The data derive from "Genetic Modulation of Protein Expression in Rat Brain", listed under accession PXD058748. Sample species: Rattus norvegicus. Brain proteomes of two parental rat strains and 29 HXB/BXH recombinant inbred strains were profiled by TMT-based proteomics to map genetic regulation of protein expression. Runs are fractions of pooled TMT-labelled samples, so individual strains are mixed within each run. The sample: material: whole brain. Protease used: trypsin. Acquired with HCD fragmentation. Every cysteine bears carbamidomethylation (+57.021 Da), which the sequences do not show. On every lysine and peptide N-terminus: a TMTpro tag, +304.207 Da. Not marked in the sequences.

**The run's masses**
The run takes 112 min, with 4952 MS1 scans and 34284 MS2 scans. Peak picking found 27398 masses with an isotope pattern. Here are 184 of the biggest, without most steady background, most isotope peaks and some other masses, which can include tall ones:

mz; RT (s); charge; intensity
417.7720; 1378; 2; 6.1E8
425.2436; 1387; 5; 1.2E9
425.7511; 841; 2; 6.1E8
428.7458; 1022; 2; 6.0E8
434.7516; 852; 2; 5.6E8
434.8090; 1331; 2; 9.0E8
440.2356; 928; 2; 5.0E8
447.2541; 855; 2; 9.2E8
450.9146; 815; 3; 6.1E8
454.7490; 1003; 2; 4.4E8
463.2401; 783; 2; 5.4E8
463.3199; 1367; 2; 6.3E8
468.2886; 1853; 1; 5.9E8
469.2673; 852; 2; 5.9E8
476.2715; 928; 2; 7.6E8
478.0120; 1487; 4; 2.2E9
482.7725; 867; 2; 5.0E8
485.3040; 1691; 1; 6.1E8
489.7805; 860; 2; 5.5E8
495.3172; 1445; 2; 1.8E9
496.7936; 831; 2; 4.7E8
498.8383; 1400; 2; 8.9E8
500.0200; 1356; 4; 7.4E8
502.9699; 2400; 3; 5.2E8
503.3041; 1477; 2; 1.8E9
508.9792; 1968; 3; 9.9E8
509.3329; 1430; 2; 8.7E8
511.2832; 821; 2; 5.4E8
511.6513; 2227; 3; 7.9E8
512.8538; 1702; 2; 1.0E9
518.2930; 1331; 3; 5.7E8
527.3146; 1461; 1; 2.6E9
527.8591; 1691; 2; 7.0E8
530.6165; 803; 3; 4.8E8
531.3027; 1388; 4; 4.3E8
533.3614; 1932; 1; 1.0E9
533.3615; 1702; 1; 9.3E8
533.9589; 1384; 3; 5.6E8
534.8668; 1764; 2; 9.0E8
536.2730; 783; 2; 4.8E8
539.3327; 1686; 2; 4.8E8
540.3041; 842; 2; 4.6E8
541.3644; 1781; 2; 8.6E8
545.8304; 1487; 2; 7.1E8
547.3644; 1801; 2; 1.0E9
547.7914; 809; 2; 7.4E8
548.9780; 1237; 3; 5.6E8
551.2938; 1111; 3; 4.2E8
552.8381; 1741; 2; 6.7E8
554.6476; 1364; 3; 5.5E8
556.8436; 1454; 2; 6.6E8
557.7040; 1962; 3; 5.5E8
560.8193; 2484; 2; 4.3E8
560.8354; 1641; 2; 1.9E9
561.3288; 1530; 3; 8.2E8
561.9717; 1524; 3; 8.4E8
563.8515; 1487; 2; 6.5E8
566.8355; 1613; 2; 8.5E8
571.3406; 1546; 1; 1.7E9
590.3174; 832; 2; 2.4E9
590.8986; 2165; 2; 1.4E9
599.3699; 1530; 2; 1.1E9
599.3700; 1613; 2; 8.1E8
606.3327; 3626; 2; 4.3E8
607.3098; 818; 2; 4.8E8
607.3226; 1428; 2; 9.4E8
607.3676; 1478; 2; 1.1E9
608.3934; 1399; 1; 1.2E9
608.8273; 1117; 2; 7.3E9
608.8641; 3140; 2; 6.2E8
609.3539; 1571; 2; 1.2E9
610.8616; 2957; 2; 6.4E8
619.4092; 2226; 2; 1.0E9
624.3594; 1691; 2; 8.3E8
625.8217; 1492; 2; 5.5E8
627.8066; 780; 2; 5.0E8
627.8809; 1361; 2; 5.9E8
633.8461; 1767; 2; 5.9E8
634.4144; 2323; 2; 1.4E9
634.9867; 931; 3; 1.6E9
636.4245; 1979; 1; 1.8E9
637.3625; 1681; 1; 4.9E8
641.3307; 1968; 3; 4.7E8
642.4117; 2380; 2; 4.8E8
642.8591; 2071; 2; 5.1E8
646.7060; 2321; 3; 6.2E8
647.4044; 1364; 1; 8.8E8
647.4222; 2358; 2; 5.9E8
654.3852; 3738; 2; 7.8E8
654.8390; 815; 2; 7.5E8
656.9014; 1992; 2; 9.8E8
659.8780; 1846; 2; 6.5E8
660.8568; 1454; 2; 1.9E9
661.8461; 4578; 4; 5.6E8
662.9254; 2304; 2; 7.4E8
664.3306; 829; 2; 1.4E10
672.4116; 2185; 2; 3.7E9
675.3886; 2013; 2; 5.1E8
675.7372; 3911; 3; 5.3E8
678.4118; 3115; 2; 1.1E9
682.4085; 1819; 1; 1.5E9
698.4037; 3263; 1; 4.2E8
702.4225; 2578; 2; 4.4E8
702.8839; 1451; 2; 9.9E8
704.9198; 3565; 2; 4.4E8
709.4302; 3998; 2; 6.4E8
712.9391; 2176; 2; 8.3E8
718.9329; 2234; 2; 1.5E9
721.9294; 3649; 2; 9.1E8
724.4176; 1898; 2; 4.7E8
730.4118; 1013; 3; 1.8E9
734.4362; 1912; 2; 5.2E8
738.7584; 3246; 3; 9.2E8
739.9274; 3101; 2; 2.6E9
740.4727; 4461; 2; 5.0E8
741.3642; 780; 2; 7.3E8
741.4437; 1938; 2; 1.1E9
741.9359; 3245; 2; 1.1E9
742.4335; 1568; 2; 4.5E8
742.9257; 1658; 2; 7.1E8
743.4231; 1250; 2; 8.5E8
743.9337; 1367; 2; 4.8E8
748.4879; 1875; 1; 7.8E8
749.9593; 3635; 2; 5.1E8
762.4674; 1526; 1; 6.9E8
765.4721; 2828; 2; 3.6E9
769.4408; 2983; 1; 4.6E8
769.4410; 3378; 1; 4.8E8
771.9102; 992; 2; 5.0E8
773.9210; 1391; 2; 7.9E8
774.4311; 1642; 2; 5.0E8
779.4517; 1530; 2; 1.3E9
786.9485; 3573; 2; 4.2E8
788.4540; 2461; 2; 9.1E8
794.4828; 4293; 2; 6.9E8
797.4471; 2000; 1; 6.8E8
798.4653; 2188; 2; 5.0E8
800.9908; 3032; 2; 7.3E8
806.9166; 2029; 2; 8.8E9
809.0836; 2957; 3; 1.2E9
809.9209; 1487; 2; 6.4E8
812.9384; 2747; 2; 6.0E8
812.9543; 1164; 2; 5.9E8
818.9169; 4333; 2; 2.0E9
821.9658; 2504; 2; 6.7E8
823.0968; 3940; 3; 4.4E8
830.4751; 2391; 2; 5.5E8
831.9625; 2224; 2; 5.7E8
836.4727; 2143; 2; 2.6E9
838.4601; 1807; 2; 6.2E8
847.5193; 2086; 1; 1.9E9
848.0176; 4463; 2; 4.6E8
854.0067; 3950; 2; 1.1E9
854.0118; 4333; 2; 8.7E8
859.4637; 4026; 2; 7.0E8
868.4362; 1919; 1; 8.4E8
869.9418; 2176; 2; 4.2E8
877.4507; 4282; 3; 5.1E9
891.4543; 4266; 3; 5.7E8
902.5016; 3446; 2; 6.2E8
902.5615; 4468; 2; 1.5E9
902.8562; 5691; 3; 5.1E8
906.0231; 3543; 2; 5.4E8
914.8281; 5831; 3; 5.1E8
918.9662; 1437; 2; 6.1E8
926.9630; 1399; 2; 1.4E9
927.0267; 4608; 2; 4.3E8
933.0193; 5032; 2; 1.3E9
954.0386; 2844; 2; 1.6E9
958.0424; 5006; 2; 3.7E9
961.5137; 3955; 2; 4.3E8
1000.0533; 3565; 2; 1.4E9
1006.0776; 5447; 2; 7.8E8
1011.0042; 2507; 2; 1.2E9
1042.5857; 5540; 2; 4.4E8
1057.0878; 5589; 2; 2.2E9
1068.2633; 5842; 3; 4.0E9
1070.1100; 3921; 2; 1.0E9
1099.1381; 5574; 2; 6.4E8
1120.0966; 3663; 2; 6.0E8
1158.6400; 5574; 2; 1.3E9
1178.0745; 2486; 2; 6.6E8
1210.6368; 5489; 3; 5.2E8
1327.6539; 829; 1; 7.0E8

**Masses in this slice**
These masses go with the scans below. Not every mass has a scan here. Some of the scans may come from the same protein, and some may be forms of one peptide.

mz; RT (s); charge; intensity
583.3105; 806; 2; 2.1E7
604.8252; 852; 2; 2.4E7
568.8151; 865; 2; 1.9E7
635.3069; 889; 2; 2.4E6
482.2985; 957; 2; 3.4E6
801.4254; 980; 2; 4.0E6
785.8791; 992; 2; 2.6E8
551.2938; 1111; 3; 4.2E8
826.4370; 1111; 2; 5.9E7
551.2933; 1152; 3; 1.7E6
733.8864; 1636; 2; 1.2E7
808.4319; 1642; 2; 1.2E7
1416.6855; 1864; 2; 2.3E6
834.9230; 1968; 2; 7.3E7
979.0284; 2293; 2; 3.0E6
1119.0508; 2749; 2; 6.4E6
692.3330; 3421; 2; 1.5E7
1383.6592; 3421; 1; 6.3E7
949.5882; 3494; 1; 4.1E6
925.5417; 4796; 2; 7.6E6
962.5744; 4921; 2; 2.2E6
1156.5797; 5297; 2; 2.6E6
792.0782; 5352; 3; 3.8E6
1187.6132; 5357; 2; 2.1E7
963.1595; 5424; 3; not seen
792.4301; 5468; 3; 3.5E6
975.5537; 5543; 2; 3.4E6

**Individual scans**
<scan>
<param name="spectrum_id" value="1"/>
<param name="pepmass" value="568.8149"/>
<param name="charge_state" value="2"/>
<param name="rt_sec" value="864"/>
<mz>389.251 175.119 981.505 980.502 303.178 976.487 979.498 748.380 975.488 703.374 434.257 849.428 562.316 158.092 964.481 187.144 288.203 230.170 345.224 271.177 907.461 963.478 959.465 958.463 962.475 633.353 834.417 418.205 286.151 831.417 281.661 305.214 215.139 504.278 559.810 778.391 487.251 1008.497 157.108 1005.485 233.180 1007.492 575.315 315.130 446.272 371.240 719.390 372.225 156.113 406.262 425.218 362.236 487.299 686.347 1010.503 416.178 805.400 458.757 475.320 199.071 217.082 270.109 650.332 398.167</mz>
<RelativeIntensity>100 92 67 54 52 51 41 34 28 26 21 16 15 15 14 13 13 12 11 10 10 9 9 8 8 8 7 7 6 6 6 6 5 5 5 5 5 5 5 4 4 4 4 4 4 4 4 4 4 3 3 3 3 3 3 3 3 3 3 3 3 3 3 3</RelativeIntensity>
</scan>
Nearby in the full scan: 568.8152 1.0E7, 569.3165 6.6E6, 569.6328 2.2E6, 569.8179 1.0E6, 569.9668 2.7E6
Ion assignments: {"157.108": "y1-H2O", "158.092": "y1-NH3", "175.119": "y1", "187.144": "internal TI-CO", "199.071": "internal DT-H2O", "215.139": "internal TI", "217.082": "internal DT", "271.177": "y2-NH3", "288.203": "y2", "305.214": "tag ion", "315.130": "internal QAD", "371.240": "y3-H2O", "372.225": "y3-NH3", "389.251": "y3", "406.262": "a1", "416.178": "internal QADT", "434.257": "b1", "487.251": "y4-NH3", "504.278": "y4", "559.810": "p-H2O++", "562.316": "b2", "575.315": "y5", "633.353": "b3", "686.347": "y6-NH3", "703.374": "y6", "748.380": "b4", "831.417": "b5-H2O", "849.428": "b5"}
What it could be:
1. EQADTIR - 99%
Protein: DnaJ homolog subfamily C member 27 (Dnajc27, Q6IML7)

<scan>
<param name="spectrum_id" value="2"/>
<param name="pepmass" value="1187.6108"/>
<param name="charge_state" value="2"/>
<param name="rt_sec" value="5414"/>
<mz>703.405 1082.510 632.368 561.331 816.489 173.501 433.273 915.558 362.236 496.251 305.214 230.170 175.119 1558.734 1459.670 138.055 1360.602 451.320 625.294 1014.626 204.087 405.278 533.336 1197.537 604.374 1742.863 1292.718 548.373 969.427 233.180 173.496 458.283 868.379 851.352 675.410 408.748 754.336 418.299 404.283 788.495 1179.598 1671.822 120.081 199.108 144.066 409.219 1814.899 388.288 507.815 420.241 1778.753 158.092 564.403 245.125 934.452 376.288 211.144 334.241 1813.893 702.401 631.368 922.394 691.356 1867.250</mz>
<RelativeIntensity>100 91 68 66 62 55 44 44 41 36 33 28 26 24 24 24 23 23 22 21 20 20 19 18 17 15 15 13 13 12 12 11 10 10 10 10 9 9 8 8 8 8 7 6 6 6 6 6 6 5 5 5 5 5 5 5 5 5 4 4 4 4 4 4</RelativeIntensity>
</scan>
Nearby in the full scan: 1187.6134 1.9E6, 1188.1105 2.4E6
Ion assignments: {"120.081": "imm. F", "158.092": "y1-NH3", "175.119": "y1", "245.125": "y2-NH3", "305.214": "tag ion", "334.241": "a1", "362.236": "b1", "405.278": "a2", "409.219": "y3", "433.273": "b2", "496.251": "y4", "533.336": "a3", "561.331": "b3", "604.374": "a4", "625.294": "y5", "632.368": "b4", "675.410": "a5", "703.405": "b5", "754.336": "y6", "788.495": "a6", "816.489": "b6", "851.352": "y7-NH3", "868.379": "y7", "915.558": "b7", "969.427": "y8", "1014.626": "b8", "1082.510": "y9", "1197.537": "y10", "1292.718": "b10", "1360.602": "y11", "1459.670": "y12", "1558.734": "y13", "1671.822": "y14", "1742.863": "y15", "1813.893": "y16", "1814.899": "y16 13C"}
What it could be:
1. GAQAAIVVYDITNEESFSR - 99%
Protein: Ras-related protein Rab-5A (Rab5a, M0RC99)

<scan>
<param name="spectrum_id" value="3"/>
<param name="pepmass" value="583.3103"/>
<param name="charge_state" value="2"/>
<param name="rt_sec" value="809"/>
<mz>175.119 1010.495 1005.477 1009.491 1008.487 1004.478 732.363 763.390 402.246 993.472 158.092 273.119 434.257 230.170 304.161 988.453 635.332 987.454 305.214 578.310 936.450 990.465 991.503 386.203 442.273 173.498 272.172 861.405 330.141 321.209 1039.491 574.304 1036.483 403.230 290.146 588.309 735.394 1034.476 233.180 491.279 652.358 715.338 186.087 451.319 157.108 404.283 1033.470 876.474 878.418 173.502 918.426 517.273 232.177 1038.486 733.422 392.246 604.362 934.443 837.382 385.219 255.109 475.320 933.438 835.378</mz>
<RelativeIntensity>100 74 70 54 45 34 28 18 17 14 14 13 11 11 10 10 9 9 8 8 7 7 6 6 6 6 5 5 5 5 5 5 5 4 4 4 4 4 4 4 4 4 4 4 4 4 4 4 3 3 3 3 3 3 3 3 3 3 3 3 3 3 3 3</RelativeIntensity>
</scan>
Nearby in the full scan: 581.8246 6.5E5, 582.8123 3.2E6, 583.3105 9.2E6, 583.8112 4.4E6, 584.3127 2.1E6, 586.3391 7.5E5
Ion assignments: {"157.108": "y1-H2O", "158.092": "y1-NH3", "175.119": "y1", "273.119": "y2-NH3", "290.146": "y2", "305.214": "tag ion", "330.141": "internal GSGQ", "385.219": "y3-H2O", "386.203": "y3-NH3", "403.230": "y3", "434.257": "b1", "491.279": "b2", "574.304": "p-H2O++", "578.310": "b3", "588.309": "y5", "635.332": "b4", "715.338": "y7-NH3", "732.363": "y7", "735.394": "a5", "763.390": "b5", "876.474": "b6", "991.503": "b7"}
What it could be:
1. EGSGQLDR - 99%
Protein: Kinase non-catalytic C-lobe domain-containing protein 1 (Kndc1, D4A8Q2)

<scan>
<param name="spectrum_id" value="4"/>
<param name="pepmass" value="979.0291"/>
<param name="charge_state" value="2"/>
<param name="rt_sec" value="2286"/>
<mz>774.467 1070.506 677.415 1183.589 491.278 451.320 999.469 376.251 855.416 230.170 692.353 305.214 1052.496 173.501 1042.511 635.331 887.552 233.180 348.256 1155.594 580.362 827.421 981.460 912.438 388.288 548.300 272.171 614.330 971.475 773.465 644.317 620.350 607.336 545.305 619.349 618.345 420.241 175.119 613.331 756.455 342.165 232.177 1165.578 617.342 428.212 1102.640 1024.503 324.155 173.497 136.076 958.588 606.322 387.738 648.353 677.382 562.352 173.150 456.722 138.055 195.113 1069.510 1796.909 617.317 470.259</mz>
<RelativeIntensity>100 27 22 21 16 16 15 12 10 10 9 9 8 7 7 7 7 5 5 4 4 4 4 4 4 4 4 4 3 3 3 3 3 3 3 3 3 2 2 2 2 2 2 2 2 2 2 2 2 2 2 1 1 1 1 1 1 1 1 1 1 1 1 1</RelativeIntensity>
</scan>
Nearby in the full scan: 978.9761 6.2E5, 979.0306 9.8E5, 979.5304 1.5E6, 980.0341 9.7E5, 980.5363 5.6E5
Ion assignments: {"136.076": "imm. Y", "195.113": "internal PP", "305.214": "tag ion", "324.155": "internal PPE", "348.256": "a1", "376.251": "b1", "451.320": "y1", "491.278": "b2", "548.300": "b3", "562.352": "y2-H2O", "580.362": "y2", "607.336": "a4", "617.317": "b4-H2O", "635.331": "b4", "677.415": "y3", "692.353": "b5", "756.455": "y4-H2O", "774.467": "y4", "827.421": "a6", "855.416": "b6", "887.552": "y5", "912.438": "b7", "958.588": "y6", "971.475": "a8", "981.460": "b8-H2O", "999.469": "b8", "1042.511": "a9", "1052.496": "b9-H2O", "1070.506": "b9", "1102.640": "y8", "1155.594": "a10", "1165.578": "b10-H2O", "1183.589": "b10"}
What it could be:
1. ADGSGYGSALPPEK - 99%
Protein: Afadin (Afdn, O35889)

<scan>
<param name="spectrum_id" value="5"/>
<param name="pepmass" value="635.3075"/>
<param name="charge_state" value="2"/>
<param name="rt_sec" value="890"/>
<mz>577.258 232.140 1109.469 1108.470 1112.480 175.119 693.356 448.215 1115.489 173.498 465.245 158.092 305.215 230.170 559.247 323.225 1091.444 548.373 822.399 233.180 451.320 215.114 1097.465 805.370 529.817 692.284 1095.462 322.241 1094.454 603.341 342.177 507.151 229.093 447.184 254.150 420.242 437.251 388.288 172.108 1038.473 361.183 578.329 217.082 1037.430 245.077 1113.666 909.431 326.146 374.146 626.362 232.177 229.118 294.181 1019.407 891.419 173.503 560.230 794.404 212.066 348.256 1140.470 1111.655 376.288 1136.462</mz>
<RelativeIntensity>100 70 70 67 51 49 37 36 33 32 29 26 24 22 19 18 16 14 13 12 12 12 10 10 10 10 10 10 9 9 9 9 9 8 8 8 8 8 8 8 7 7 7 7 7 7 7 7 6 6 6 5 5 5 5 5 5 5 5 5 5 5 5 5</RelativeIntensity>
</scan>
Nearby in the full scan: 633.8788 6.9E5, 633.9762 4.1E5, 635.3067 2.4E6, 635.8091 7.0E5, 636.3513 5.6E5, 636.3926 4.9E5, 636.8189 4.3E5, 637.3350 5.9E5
Ion assignments: {"158.092": "y1-NH3", "175.119": "y1", "215.114": "y2-NH3", "217.082": "internal ES", "229.118": "internal ID", "232.140": "y2", "245.077": "internal DE", "305.215": "tag ion", "361.183": "y3", "437.251": "a1", "448.215": "y4", "465.245": "b1", "559.247": "y5-H2O", "560.230": "y5-NH3", "577.258": "y5", "578.329": "b2", "692.284": "y6", "693.356": "b3", "794.404": "a4", "805.370": "y7", "822.399": "b4", "891.419": "b5-H2O", "909.431": "b5", "1038.473": "b6"}
What it could be:
1. CIDESEGR - 99%
Protein: DnaJ homolog subfamily C member 27 (Dnajc27, Q6IML7)

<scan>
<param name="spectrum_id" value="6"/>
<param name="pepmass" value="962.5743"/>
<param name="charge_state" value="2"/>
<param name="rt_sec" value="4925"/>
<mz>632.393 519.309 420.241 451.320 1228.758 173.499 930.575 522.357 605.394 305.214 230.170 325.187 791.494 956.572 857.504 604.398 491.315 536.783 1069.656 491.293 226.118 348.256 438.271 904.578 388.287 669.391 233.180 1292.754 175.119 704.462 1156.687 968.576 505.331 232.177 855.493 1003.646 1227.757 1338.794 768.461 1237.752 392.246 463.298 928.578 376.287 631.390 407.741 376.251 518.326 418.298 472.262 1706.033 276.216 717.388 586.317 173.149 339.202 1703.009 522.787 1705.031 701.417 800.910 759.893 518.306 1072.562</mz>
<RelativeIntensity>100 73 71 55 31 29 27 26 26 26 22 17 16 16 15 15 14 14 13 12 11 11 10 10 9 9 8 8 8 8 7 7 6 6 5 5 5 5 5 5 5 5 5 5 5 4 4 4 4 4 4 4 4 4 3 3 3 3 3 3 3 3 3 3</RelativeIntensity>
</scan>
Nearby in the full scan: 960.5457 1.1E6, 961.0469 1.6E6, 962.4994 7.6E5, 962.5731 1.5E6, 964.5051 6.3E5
Ion assignments: {"226.118": "internal PQ", "305.214": "tag ion", "325.187": "internal PQV", "339.202": "internal LPQ", "392.246": "a1", "420.241": "b1", "438.271": "internal VLPQ", "451.320": "y1", "491.315": "a2", "505.331": "y2-NH3", "519.309": "b2", "522.357": "y2", "604.398": "a3", "605.394": "y3-CH4SO", "632.393": "b3", "669.391": "y3", "704.462": "y4-CH4SO", "768.461": "y4", "791.494": "y5-CH4SO", "855.493": "y5", "857.504": "b5", "904.578": "y6-CH4SO", "928.578": "a6", "930.575": "p-CH4SO++", "956.572": "b6", "968.576": "y6", "1003.646": "y7-CH4SO", "1069.656": "b7", "1156.687": "b8", "1228.758": "y9-CH4SO", "1237.752": "b9-H2O", "1292.754": "y9", "1338.794": "b10-CH4SO"}
What it could be:
1. DVLPQVLSVM[+15.9949]AK - 99%
Protein: PNMA family member 8B (Pnma8b, D3ZQN3)

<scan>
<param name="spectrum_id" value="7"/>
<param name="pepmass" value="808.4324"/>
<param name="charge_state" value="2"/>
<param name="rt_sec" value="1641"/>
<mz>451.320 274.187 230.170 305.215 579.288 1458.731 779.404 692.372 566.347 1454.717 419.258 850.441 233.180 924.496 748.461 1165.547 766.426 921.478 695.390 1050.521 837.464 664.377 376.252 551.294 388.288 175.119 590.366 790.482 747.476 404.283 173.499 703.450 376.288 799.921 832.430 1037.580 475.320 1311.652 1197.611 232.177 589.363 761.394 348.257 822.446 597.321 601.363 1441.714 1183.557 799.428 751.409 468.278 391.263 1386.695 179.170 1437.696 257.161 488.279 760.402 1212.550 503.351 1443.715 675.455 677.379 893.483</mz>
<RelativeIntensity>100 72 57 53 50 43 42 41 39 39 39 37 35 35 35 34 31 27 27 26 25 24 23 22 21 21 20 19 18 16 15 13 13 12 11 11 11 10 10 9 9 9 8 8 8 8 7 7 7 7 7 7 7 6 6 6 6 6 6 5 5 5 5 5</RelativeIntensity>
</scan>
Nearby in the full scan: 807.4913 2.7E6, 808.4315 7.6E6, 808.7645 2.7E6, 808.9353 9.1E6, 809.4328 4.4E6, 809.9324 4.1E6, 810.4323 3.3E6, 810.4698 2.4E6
Ion assignments: {"305.215": "tag ion", "391.263": "a1", "419.258": "b1", "451.320": "y1", "551.294": "a2", "566.347": "y2", "579.288": "b2", "664.377": "a3", "677.379": "y3-H2O", "692.372": "b3", "695.390": "y3", "751.409": "a4", "761.394": "b4-H2O", "766.426": "y4", "779.404": "b4", "799.428": "p-H2O++", "799.921": "p-NH3++", "822.446": "a5", "832.430": "b5-H2O", "837.464": "y5", "850.441": "b5", "893.483": "a6", "921.478": "b6", "924.496": "y6", "1037.580": "y7", "1050.521": "b7", "1165.547": "b8", "1197.611": "y8"}
What it could be:
1. NCLSAAEDK - 99%
Protein: Core histone macro-H2A (Macroh2a2, B1WC28)

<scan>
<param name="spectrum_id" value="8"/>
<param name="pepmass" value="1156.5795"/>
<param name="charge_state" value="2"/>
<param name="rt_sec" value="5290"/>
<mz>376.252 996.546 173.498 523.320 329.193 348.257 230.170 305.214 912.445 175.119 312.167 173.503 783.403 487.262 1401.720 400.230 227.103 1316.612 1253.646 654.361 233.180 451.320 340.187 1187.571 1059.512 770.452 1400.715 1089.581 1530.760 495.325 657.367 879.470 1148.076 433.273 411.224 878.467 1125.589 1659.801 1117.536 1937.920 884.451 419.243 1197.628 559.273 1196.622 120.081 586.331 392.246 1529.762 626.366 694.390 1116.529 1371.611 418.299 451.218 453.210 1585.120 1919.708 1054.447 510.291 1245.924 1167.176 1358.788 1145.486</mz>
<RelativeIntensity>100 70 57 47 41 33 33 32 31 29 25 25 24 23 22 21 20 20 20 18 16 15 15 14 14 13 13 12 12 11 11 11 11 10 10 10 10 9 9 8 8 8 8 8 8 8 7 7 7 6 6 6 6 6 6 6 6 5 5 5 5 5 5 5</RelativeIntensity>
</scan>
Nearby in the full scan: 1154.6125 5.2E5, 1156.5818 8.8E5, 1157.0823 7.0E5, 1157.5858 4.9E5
Ion assignments: {"120.081": "imm. F", "175.119": "y1", "227.103": "internal EP", "305.214": "tag ion", "312.167": "y3-NH3", "329.193": "y3", "340.187": "internal PEL", "348.257": "a1", "376.252": "b1", "400.230": "y4", "411.224": "internal PELA", "487.262": "y5", "495.325": "a2", "510.291": "internal PELAV", "523.320": "b2", "586.331": "y6", "626.366": "a3", "654.361": "b3", "657.367": "y7", "770.452": "y8", "783.403": "b4", "884.451": "a5", "912.445": "b5", "996.546": "y10", "1059.512": "b6", "1116.529": "b7", "1125.589": "y11", "1148.076": "p-NH3++", "1187.571": "b8", "1196.622": "y12", "1197.628": "y12 13C", "1253.646": "y13", "1316.612": "b9", "1400.715": "y14", "1529.762": "y15", "1530.760": "y15 13C"}
What it could be:
1. AFMEEFGAEPELAVSAPGR - 99%
Protein: Galactokinase (Galk1, A0A8I6ARU6)

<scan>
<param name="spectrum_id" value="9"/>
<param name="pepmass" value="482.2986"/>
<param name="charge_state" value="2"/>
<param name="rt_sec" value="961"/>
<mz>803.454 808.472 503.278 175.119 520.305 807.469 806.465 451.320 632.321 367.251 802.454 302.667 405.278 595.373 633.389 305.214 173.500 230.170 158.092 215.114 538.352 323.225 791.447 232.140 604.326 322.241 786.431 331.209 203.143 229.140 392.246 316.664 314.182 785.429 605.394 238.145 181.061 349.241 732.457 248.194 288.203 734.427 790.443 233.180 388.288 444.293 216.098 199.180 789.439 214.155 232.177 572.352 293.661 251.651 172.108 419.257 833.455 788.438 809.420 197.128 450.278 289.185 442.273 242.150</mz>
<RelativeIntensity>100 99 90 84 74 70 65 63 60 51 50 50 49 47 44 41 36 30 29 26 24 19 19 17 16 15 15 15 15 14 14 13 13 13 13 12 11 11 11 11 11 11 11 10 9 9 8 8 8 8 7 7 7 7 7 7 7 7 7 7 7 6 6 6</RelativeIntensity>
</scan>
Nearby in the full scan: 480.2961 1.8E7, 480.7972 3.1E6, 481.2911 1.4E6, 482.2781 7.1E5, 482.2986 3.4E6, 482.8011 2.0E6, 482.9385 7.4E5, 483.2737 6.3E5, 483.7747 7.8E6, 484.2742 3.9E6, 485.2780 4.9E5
Ion assignments: {"158.092": "y1-NH3", "175.119": "y1", "215.114": "y2-NH3", "232.140": "y2", "242.150": "internal AGL", "305.214": "tag ion", "314.182": "y3-NH3", "331.209": "y3", "392.246": "b1", "444.293": "y4", "520.305": "b3", "572.352": "y6", "605.394": "a4", "633.389": "b4", "732.457": "b5"}
What it could be:
1. SAGLVGR - 95%
Protein: Bone morphogenetic protein 5 (Predicted) (Bmp5, A6I1F0)

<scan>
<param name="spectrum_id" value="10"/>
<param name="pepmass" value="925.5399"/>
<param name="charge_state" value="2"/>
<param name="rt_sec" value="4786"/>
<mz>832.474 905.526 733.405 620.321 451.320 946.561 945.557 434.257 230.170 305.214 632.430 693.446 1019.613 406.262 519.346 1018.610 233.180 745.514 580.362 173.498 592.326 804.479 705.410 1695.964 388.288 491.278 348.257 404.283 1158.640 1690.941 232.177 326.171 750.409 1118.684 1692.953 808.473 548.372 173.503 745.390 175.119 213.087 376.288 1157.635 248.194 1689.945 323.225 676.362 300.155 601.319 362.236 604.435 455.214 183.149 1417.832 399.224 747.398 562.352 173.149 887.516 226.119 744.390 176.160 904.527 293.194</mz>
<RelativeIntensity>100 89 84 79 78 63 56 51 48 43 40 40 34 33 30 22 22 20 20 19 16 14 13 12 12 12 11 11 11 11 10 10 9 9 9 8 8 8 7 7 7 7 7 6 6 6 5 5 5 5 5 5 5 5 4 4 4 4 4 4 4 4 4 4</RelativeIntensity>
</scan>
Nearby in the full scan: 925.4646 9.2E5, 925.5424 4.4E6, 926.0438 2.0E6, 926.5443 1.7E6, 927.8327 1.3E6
Ion assignments: {"213.087": "internal PD", "300.155": "internal GEL", "305.214": "tag ion", "326.171": "internal LPD", "399.224": "internal GELV", "406.262": "a1", "434.257": "b1", "451.320": "y1", "455.214": "internal PDLE", "491.278": "b2", "562.352": "y2-H2O", "580.362": "y2", "592.326": "a3", "620.321": "b3", "693.446": "y3", "705.410": "a4", "733.405": "b4", "804.479": "a5", "808.473": "y4", "832.474": "b5", "887.516": "y5-H2O", "905.526": "y5", "945.557": "b6", "946.561": "b6 13C", "1018.610": "y6", "1157.635": "b8"}
What it could be:
1. EGELVLPDLEK - 99%
Protein: LIM domain 7 (Lmo7, A0ABK0LP56)

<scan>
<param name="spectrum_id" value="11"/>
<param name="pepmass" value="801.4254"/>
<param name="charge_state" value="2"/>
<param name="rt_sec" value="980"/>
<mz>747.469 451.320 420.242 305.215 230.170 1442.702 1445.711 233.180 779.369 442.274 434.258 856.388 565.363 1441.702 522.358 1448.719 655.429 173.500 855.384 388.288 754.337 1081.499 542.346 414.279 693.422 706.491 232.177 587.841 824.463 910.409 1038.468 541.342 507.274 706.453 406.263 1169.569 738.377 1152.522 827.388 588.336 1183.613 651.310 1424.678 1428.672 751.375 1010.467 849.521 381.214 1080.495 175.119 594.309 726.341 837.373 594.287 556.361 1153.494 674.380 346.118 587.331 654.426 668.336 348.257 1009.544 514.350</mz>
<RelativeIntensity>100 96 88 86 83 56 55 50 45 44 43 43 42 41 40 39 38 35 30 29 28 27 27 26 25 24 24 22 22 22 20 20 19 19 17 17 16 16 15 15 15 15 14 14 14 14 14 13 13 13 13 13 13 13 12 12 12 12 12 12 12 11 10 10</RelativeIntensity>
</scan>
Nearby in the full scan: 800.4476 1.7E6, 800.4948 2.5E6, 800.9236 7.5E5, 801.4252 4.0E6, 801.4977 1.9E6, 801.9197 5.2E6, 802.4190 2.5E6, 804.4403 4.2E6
Ion assignments: {"305.215": "tag ion", "420.242": "b1", "451.320": "y1", "507.274": "b2", "522.358": "y2", "594.309": "b3", "726.341": "a4", "747.469": "y5", "754.337": "b4", "827.388": "a5", "837.373": "b5-H2O", "855.384": "b5", "1080.495": "b8"}
What it could be:
1. DSSCTPGAAK - 99%
Protein: Potassium/sodium hyperpolarization-activated cyclic nucleotide-gated channel 2 (Hcn2, Q9JKA9)

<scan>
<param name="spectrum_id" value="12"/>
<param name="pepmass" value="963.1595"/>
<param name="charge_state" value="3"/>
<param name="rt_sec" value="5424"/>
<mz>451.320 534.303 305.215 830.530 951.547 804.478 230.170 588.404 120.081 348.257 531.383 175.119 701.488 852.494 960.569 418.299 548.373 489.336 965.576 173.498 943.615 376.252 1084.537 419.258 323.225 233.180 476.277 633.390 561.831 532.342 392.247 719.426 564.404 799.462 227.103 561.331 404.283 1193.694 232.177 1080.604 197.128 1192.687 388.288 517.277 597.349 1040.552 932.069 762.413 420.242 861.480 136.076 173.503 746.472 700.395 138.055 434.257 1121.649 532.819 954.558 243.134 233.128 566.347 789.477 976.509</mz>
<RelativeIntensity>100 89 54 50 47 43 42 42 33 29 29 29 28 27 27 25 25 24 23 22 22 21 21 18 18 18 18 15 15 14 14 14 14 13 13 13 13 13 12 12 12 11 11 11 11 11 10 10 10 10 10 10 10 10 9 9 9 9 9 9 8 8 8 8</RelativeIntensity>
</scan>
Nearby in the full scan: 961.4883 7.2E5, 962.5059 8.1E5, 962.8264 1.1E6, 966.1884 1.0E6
Ion assignments: {"120.081": "imm. F", "175.119": "y1", "305.215": "tag ion", "418.299": "b1", "531.383": "b2", "804.478": "b5", "951.547": "b6", "1084.537": "y11-CH4SO", "1121.649": "b8", "1192.687": "b9", "1193.694": "b9 13C"}
What it could be:
1. LISGEFIGALAM[+15.9949]SEPNAGSDVVSM[+15.9949]R - 90%
Protein: Isovaleryl-CoA dehydrogenase, mitochondrial (Ivd, P12007)

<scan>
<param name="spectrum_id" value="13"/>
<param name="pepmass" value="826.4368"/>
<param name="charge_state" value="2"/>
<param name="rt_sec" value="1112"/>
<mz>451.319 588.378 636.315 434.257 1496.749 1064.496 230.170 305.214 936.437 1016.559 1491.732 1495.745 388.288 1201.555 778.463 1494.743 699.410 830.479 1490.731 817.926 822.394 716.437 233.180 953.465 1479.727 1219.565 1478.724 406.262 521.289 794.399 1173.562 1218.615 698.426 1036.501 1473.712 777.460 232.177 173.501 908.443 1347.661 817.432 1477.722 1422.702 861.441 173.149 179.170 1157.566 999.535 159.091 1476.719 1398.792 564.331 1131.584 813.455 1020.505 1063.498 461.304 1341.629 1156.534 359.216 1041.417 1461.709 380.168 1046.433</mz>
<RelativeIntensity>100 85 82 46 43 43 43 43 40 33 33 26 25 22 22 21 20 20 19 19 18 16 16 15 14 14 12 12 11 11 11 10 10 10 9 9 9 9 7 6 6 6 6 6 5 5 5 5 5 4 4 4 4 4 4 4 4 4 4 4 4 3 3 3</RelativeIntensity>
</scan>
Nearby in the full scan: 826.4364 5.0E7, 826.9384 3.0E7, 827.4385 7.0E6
Ion assignments: {"159.091": "imm. W", "305.214": "tag ion", "380.168": "internal NQH", "406.262": "a1", "434.257": "b1", "451.319": "y1", "521.289": "b2", "588.378": "y2", "636.315": "b3", "698.426": "y3-H2O", "699.410": "y3-NH3", "716.437": "y3", "794.399": "a4", "813.455": "y4-NH3", "817.432": "p-H2O++", "817.926": "p-NH3++", "822.394": "b4", "830.479": "y4", "908.443": "a5", "936.437": "b5", "999.535": "y5-NH3", "1016.559": "y5", "1036.501": "a6", "1064.496": "b6", "1131.584": "y6", "1173.562": "a7", "1201.555": "b7", "1218.615": "y7"}
What it could be:
1. ESDWNQHK - 99%
Protein: Myc box-dependent-interacting protein 1 (Bin1, O08839)

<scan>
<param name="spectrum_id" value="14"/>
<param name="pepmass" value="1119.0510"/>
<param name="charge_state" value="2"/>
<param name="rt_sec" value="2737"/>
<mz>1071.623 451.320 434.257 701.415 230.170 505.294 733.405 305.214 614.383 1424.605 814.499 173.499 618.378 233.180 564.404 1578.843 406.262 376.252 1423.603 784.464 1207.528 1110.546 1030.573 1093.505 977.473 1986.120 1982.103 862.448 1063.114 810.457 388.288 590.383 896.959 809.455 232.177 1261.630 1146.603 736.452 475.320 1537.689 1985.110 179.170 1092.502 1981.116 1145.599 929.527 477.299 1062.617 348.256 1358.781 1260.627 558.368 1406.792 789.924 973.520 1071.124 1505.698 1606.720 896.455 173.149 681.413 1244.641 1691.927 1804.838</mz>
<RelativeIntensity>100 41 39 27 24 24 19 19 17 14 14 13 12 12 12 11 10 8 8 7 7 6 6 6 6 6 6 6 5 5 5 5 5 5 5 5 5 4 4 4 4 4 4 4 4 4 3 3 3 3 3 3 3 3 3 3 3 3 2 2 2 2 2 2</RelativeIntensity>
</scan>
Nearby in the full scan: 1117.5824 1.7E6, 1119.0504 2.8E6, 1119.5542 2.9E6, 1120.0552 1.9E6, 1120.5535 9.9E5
Ion assignments: {"305.214": "tag ion", "406.262": "a1", "434.257": "b1", "451.320": "y1", "477.299": "a2", "505.294": "b2", "590.383": "a3", "614.383": "y2", "618.378": "b3", "701.415": "y3", "733.405": "b4", "814.499": "y4", "862.448": "b5", "929.527": "y5", "977.473": "b6", "1030.573": "y6", "1092.502": "b7", "1110.546": "p-NH3++", "1145.599": "y7", "1146.603": "y7 13C", "1207.528": "b8", "1260.627": "y8", "1261.630": "y8 13C", "1423.603": "b10"}
What it could be:
1. EALDEDDDTDISYK - 99%
Protein: Sodium/bile acid cotransporter 4 (Slc10a4, Q5PT56)

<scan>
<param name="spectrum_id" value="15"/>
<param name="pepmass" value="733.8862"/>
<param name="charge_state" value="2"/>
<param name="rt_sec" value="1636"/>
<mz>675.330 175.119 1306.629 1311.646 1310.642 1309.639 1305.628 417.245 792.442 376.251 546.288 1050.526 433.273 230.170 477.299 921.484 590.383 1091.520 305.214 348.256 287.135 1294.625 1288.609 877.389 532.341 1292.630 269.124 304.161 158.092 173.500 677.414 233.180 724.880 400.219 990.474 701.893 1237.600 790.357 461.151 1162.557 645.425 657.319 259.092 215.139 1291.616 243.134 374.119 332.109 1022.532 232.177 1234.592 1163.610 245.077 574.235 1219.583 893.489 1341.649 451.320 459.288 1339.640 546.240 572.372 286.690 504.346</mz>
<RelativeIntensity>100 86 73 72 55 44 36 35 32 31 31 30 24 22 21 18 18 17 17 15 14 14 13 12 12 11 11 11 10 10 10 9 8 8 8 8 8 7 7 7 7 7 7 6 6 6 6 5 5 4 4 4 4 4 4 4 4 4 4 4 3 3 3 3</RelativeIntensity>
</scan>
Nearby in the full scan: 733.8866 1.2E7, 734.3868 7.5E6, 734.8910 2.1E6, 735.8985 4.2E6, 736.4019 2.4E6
Ion assignments: {"158.092": "y1-NH3", "175.119": "y1", "215.139": "internal TI", "243.134": "internal EI", "245.077": "internal DE", "259.092": "internal EE", "287.135": "y2-NH3", "304.161": "y2", "305.214": "tag ion", "332.109": "internal SDE", "348.256": "a1", "374.119": "internal DEE", "376.251": "b1", "400.219": "y3-NH3", "417.245": "y3", "459.288": "b2-H2O", "461.151": "internal SDEE", "477.299": "b2", "546.288": "y4", "572.372": "b3-H2O", "590.383": "b3", "657.319": "y5-H2O", "675.330": "y5", "677.414": "b4", "724.880": "p-H2O++", "790.357": "y6", "792.442": "b5", "877.389": "y7", "893.489": "a6", "921.484": "b6", "990.474": "y8", "1022.532": "a7", "1050.526": "b7", "1091.520": "y9", "1163.610": "b8"}
What it could be:
1. ATISDEEIER - 99%
Protein: Charged multivesicular body protein 2B (Chmp2b, A0A8I6AB52)

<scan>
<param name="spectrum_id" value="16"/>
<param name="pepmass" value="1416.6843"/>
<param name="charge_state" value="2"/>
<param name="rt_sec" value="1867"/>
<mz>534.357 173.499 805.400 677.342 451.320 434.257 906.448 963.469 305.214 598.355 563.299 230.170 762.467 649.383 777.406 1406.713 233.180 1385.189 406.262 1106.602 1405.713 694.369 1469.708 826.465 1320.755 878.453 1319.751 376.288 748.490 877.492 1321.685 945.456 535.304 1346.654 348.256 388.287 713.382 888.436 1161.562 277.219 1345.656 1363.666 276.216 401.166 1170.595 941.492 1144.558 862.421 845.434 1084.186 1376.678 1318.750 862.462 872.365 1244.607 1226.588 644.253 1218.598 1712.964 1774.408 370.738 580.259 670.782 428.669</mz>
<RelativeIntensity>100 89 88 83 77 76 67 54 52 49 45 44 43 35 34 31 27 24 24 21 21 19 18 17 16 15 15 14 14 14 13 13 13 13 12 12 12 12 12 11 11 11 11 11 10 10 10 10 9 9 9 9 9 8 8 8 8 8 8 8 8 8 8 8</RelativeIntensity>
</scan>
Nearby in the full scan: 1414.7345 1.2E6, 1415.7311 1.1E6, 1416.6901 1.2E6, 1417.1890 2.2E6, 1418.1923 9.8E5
Ion assignments: {"305.214": "tag ion", "401.166": "internal TPSD", "406.262": "a1", "434.257": "b1", "451.320": "y1", "534.357": "y2-CH4SO", "535.304": "a2", "563.299": "b2", "598.355": "y2", "644.253": "internal PSDTQD", "649.383": "y3-CH4SO", "677.342": "b3", "713.382": "y3", "762.467": "y4-CH4SO", "777.406": "a4", "805.400": "b4", "826.465": "y4", "877.492": "y5-CH4SO", "878.453": "a5", "888.436": "b5-H2O", "906.448": "b5", "941.492": "y5", "945.456": "b6-H2O", "963.469": "b6", "1106.602": "y7-CH4SO", "1161.562": "b8", "1170.595": "y7", "1244.607": "b9-H2O", "1345.656": "b10-H2O", "1346.654": "b10-H2O 13C", "1363.666": "b10", "1405.713": "y10-CH4SO", "1406.713": "y10-CH4SO 13C", "1469.708": "y10"}
What it could be:
1. EENQTGPTTTPSDTQDLDM[+15.9949]K - 99%
Protein: Paralemmin-1 (Palm, Q920Q0)

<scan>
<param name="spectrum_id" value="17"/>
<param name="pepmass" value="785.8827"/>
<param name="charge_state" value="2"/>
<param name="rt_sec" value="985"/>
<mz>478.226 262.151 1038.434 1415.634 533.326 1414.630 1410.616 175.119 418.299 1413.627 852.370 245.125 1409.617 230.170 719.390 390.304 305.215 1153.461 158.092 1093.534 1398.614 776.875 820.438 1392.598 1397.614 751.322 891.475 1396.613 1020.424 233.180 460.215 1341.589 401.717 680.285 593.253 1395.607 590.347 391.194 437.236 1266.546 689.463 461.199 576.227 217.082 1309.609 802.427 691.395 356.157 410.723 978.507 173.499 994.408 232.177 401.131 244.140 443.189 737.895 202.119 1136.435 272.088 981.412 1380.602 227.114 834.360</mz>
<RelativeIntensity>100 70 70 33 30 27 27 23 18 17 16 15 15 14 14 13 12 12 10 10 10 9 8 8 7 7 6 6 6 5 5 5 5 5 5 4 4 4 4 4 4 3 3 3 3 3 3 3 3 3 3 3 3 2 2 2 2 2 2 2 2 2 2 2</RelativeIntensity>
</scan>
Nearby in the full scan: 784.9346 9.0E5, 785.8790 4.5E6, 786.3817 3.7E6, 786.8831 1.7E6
Ion assignments: {"158.092": "y1-NH3", "175.119": "y1", "217.082": "internal SE", "244.140": "y2-H2O", "245.125": "y2-NH3", "262.151": "y2", "305.215": "tag ion", "390.304": "a1", "391.194": "y3", "418.299": "b1", "460.215": "y4-H2O", "461.199": "y4-NH3", "478.226": "y4", "533.326": "b2", "576.227": "y5-NH3", "590.347": "b3", "593.253": "y5", "680.285": "y6", "691.395": "a4", "719.390": "b4", "751.322": "y7", "776.875": "p-H2O++", "802.427": "b5-H2O", "820.438": "b5", "834.360": "y8-H2O", "852.370": "y8", "891.475": "b6", "978.507": "b7", "981.412": "y9", "1020.424": "y10-H2O", "1038.434": "y10", "1093.534": "b8", "1136.435": "y11-NH3", "1153.461": "y11", "1309.609": "b10"}
What it could be:
1. LDGETASDSESR - 99%
Protein: Phosphatidate cytidylyltransferase 2 (Cds2, Q91XU8)

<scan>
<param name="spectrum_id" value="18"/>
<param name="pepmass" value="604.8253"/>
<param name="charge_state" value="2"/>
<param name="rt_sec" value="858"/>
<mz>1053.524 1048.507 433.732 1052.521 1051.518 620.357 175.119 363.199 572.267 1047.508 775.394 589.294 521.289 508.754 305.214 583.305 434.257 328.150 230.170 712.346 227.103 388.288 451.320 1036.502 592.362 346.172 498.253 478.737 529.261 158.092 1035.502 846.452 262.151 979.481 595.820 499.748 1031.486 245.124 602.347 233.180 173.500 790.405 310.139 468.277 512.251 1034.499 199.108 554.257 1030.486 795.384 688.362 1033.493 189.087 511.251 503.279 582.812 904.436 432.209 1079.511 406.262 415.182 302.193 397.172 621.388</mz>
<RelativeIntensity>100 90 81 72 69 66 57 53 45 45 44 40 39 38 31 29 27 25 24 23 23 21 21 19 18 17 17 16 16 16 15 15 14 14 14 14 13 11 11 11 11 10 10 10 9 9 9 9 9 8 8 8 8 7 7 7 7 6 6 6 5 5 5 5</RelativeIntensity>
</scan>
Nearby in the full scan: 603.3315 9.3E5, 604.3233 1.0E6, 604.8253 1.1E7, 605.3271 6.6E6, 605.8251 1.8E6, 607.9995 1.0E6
Ion assignments: {"158.092": "y1-NH3", "175.119": "y1", "245.124": "y2-NH3", "262.151": "y2", "305.214": "tag ion", "310.139": "internal PET-H2O", "328.150": "internal PET", "346.172": "y3-NH3", "363.199": "y3", "406.262": "a1", "415.182": "internal PETS", "434.257": "b1", "503.279": "b2-H2O", "521.289": "b2", "572.267": "y5-NH3", "589.294": "y5", "592.362": "a3", "595.820": "p-H2O++", "602.347": "b3-H2O", "620.357": "b3", "688.362": "y6", "775.394": "y7", "846.452": "b5"}
What it could be:
1. ESVPETSR - 99%
Protein: RCG27287, isoform CRA_a (Slc12a6, A6HP46)

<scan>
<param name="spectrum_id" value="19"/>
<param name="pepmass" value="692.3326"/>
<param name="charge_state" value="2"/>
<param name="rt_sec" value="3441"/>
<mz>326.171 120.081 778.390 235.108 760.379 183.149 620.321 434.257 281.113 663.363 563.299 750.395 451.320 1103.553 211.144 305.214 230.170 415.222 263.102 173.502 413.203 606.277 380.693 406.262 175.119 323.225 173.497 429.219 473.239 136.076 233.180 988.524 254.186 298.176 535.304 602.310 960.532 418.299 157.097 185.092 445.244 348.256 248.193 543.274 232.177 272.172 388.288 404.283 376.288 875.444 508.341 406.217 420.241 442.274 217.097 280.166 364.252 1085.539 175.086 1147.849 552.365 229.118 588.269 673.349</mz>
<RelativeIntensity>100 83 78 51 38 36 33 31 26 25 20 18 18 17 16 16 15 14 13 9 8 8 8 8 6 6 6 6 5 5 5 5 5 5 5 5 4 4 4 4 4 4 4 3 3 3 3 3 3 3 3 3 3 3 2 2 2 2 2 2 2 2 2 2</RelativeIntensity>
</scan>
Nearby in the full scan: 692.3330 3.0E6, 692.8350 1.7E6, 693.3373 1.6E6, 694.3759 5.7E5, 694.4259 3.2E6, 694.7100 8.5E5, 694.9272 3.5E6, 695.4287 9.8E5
Ion assignments: {"120.081": "imm. F", "157.097": "internal SP-CO", "183.149": "internal PL-CO", "185.092": "internal SP", "211.144": "internal PL", "229.118": "internal LD", "263.102": "y2-H2O", "280.166": "internal SPL-H2O", "281.113": "y2", "298.176": "internal SPL", "305.214": "tag ion", "326.171": "internal PLD", "406.262": "a1", "413.203": "internal SPLD", "434.257": "b1", "473.239": "internal PLDF", "535.304": "a2", "563.299": "b2", "588.269": "y5-H2O", "602.310": "b3-H2O", "606.277": "y5", "620.321": "b3", "673.349": "b4-H2O", "750.395": "a5", "760.379": "b5-H2O", "778.390": "b5", "875.444": "b6", "960.532": "a7", "988.524": "b7", "1085.539": "b8-H2O", "1103.553": "b8"}
What it could be:
1. EEGASPLDFD - 99%
Protein: Vesicle-fusing ATPase (Nsf, Q9QUL6)

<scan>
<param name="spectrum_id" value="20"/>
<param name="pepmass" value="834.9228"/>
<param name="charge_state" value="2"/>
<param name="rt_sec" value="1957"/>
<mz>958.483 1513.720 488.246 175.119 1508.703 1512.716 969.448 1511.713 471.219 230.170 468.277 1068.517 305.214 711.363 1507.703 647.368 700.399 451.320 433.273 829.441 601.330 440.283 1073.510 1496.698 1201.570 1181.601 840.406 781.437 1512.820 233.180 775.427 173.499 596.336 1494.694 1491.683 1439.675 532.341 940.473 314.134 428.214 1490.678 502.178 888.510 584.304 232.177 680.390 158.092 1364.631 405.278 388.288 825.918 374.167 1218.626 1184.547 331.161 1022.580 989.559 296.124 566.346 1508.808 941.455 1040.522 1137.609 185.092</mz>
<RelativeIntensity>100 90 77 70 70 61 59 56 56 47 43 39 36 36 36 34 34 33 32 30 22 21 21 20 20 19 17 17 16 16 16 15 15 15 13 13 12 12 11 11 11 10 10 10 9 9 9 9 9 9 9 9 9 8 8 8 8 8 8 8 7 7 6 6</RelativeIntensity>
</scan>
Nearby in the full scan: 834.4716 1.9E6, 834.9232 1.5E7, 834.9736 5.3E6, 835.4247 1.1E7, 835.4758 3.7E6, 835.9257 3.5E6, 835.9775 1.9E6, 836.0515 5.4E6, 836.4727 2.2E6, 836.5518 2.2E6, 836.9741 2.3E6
Ion assignments: {"158.092": "y1-NH3", "175.119": "y1", "185.092": "internal PS", "296.124": "internal PSE-H2O", "305.214": "tag ion", "314.134": "internal PSE", "374.167": "y3-NH3", "440.283": "a1", "468.277": "b1", "471.219": "y4-NH3", "488.246": "y4", "502.178": "internal QDEE", "584.304": "y5-NH3", "596.336": "b2", "601.330": "y5", "700.399": "y6", "711.363": "b3", "825.918": "p-H2O++", "829.441": "y7", "840.406": "b4", "940.473": "y8-H2O", "941.455": "y8-NH3", "958.483": "y8", "969.448": "b5", "1040.522": "a6", "1068.517": "b6", "1073.510": "y9", "1181.601": "b7", "1184.547": "y10-NH3", "1201.570": "y10"}
What it could be:
1. YQDEEVLPSER - 99%
Protein: Disks large homolog 1 (Dlg1, Q62696)
Probably co-isolated: QVDQLTNDK [z=2] - y1 451.320, b2 532.341, y2 566.346, b3 647.368, y3 680.390, b4 775.427, y4 781.437, b5 888.510, b6 989.559, y6 1022.580, y7 1137.609, b8 1218.626

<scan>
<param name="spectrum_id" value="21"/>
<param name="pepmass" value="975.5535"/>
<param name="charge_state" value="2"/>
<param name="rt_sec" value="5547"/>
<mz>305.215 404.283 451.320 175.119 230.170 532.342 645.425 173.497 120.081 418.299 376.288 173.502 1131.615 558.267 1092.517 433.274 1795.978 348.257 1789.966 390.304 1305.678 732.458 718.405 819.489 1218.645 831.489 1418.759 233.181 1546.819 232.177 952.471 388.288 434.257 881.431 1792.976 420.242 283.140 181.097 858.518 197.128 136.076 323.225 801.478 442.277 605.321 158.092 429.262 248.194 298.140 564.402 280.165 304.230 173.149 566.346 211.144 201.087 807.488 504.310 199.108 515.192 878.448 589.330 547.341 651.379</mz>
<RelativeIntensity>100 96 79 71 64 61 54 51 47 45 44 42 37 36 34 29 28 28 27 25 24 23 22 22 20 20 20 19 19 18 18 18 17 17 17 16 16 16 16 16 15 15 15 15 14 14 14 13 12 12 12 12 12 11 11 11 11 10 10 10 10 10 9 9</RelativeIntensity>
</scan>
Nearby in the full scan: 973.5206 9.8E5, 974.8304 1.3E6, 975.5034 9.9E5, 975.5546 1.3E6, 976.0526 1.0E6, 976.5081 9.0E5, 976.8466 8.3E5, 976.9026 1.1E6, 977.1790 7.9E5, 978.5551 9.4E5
Ion assignments: {"120.081": "imm. F", "158.092": "y1-NH3", "175.119": "y1", "283.140": "internal PGQ", "305.215": "tag ion", "376.288": "a1", "404.283": "b1", "532.342": "b2", "589.330": "y5", "645.425": "b3", "732.458": "b4", "801.478": "b5-H2O", "819.489": "b5", "1131.615": "y10", "1218.645": "y11", "1305.678": "y12", "1418.759": "y13", "1546.819": "y14"}
What it could be:
1. VQLSSPGQLFTALER - 99%
Protein: Alpha-mannosidase 2C1 (Man2c1, P21139)

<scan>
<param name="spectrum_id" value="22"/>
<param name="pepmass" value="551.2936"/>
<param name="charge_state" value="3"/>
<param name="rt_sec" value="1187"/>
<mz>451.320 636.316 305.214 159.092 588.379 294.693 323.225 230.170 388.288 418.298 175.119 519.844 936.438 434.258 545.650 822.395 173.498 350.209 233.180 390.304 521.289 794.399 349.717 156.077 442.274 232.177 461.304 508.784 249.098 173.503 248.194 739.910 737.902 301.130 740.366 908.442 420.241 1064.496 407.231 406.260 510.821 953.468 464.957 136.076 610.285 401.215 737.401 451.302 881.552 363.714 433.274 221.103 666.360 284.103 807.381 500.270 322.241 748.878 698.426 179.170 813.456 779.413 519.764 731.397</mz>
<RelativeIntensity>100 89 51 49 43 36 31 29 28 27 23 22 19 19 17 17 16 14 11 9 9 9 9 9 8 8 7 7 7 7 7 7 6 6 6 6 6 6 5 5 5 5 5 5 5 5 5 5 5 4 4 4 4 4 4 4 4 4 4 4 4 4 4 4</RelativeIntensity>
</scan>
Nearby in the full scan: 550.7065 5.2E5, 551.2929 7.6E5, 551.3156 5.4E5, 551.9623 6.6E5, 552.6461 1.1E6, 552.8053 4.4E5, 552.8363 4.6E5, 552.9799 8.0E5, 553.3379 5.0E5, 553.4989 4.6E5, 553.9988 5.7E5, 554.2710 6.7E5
Same neutral mass as scan 13, at another charge. The peaks in common include that scan's b1, b2, b3, b4, b5, b6, y1 and y2.
Ion assignments: {"159.092": "imm. W", "294.693": "y2++", "301.130": "internal WN", "305.214": "tag ion", "350.209": "y3-NH3++", "406.260": "a1", "407.231": "y4-NH3++", "434.258": "b1", "451.320": "y1", "500.270": "y5-NH3++", "508.784": "y5++", "521.289": "b2", "588.379": "y2", "636.316": "b3", "698.426": "y3-H2O", "794.399": "a4", "813.456": "y4-NH3", "822.395": "b4", "908.442": "a5", "936.438": "b5", "1064.496": "b6"}
What it could be:
1. ESDWNQHK - 99%
Protein: Myc box-dependent-interacting protein 1 (Bin1, O08839)

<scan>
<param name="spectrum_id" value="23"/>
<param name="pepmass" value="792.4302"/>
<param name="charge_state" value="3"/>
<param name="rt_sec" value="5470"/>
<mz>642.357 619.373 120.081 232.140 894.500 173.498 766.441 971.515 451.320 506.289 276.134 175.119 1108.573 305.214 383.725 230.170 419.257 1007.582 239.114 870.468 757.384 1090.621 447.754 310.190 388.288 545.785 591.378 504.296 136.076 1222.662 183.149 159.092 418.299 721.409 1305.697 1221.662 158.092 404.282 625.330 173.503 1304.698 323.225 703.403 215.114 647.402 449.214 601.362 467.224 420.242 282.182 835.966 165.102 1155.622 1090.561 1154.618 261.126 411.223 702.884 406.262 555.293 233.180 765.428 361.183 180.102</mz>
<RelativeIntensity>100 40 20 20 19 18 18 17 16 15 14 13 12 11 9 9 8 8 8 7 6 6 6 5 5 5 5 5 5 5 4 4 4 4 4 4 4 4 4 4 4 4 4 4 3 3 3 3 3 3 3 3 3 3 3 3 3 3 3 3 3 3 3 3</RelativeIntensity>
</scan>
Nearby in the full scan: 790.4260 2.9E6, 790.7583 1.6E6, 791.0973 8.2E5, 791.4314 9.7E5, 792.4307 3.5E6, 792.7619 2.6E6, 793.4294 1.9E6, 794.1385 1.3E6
Ion assignments: {"120.081": "imm. F", "158.092": "y1-NH3", "175.119": "y1", "215.114": "y2-NH3", "232.140": "y2", "239.114": "internal HT", "261.126": "internal LM[+15.9949]", "276.134": "internal FQ", "282.182": "internal PLA", "305.214": "tag ion", "361.183": "y3", "411.223": "internal PLAE", "419.257": "b1", "467.224": "internal HTLD", "506.289": "b2", "545.785": "y10-H2O++", "591.378": "a3", "601.362": "b3-H2O", "619.373": "b3", "625.330": "y6-NH3", "642.357": "y6", "702.884": "b9++", "757.384": "y7", "766.441": "b4", "870.468": "y8", "894.500": "b5", "971.515": "y9", "1007.582": "b6", "1090.561": "y10-H2O", "1090.621": "b7-CH4SO", "1108.573": "y10", "1154.618": "b7", "1155.622": "b7 13C", "1221.662": "y11", "1222.662": "y11 13C", "1304.698": "y12-CH4SO", "1305.697": "y12-CH4SO 13C"}
What it could be:
1. NSIFQLM[+15.9949]IHTLDPLAEGR - 99%
Protein: Isoform 2 of Sodium/potassium/calcium exchanger 2 (Slc24a2, O54701-2)

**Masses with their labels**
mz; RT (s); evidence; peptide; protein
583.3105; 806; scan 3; EGSGQLDR; Kndc1
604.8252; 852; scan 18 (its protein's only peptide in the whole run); ESVPETSR; Slc12a6 (rests on one peptide)
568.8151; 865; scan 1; EQADTIR; Dnajc27
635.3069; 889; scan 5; CIDESEGR; Dnajc27
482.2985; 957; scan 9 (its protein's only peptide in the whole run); SAGLVGR; Bmp5 (rests on one peptide)
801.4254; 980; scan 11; DSSCTPGAAK; Hcn2
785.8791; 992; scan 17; LDGETASDSESR; Cds2
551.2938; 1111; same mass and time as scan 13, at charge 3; ESDWNQHK; Bin1
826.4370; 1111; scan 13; ESDWNQHK; Bin1
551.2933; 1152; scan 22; ESDWNQHK; Bin1
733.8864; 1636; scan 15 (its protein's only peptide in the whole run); ATISDEEIER; Chmp2b (rests on one peptide)
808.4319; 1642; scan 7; NCLSAAEDK; Macroh2a2
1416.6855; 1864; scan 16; EENQTGPTTTPSDTQDLDM[+15.9949]K; Palm
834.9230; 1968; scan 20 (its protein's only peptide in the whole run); YQDEEVLPSER; Dlg1 (rests on one peptide)
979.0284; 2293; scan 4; ADGSGYGSALPPEK; Afdn
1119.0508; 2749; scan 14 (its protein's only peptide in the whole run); EALDEDDDTDISYK; Slc10a4 (rests on one peptide)
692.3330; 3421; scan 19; EEGASPLDFD; Nsf
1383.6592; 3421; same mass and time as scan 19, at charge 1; EEGASPLDFD; Nsf
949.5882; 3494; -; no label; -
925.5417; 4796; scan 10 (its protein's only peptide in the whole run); EGELVLPDLEK; Lmo7 (rests on one peptide)
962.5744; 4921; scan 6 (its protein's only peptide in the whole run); DVLPQVLSVM[+15.9949]AK; Pnma8b (rests on one peptide)
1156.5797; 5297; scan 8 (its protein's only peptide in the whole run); AFMEEFGAEPELAVSAPGR; Galk1 (rests on one peptide)
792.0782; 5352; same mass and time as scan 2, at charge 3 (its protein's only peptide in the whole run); GAQAAIVVYDITNEESFSR; Rab5a (rests on one peptide)
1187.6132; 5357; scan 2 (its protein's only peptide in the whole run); GAQAAIVVYDITNEESFSR; Rab5a (rests on one peptide)
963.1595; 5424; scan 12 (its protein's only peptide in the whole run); LISGEFIGALAM[+15.9949]SEPNAGSDVVSM[+15.9949]R; Ivd (rests on one peptide)
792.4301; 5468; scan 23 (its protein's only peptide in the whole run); NSIFQLM[+15.9949]IHTLDPLAEGR; Slc24a2 (rests on one peptide)
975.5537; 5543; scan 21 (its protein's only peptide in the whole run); VQLSSPGQLFTALER; Man2c1 (rests on one peptide)

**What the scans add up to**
- Scans 1 and 5: 2 peptides of DnaJ homolog subfamily C member 27 (Dnajc27, Q6IML7). These scans cover residues 143-150 and 204-210 of its 273 residues.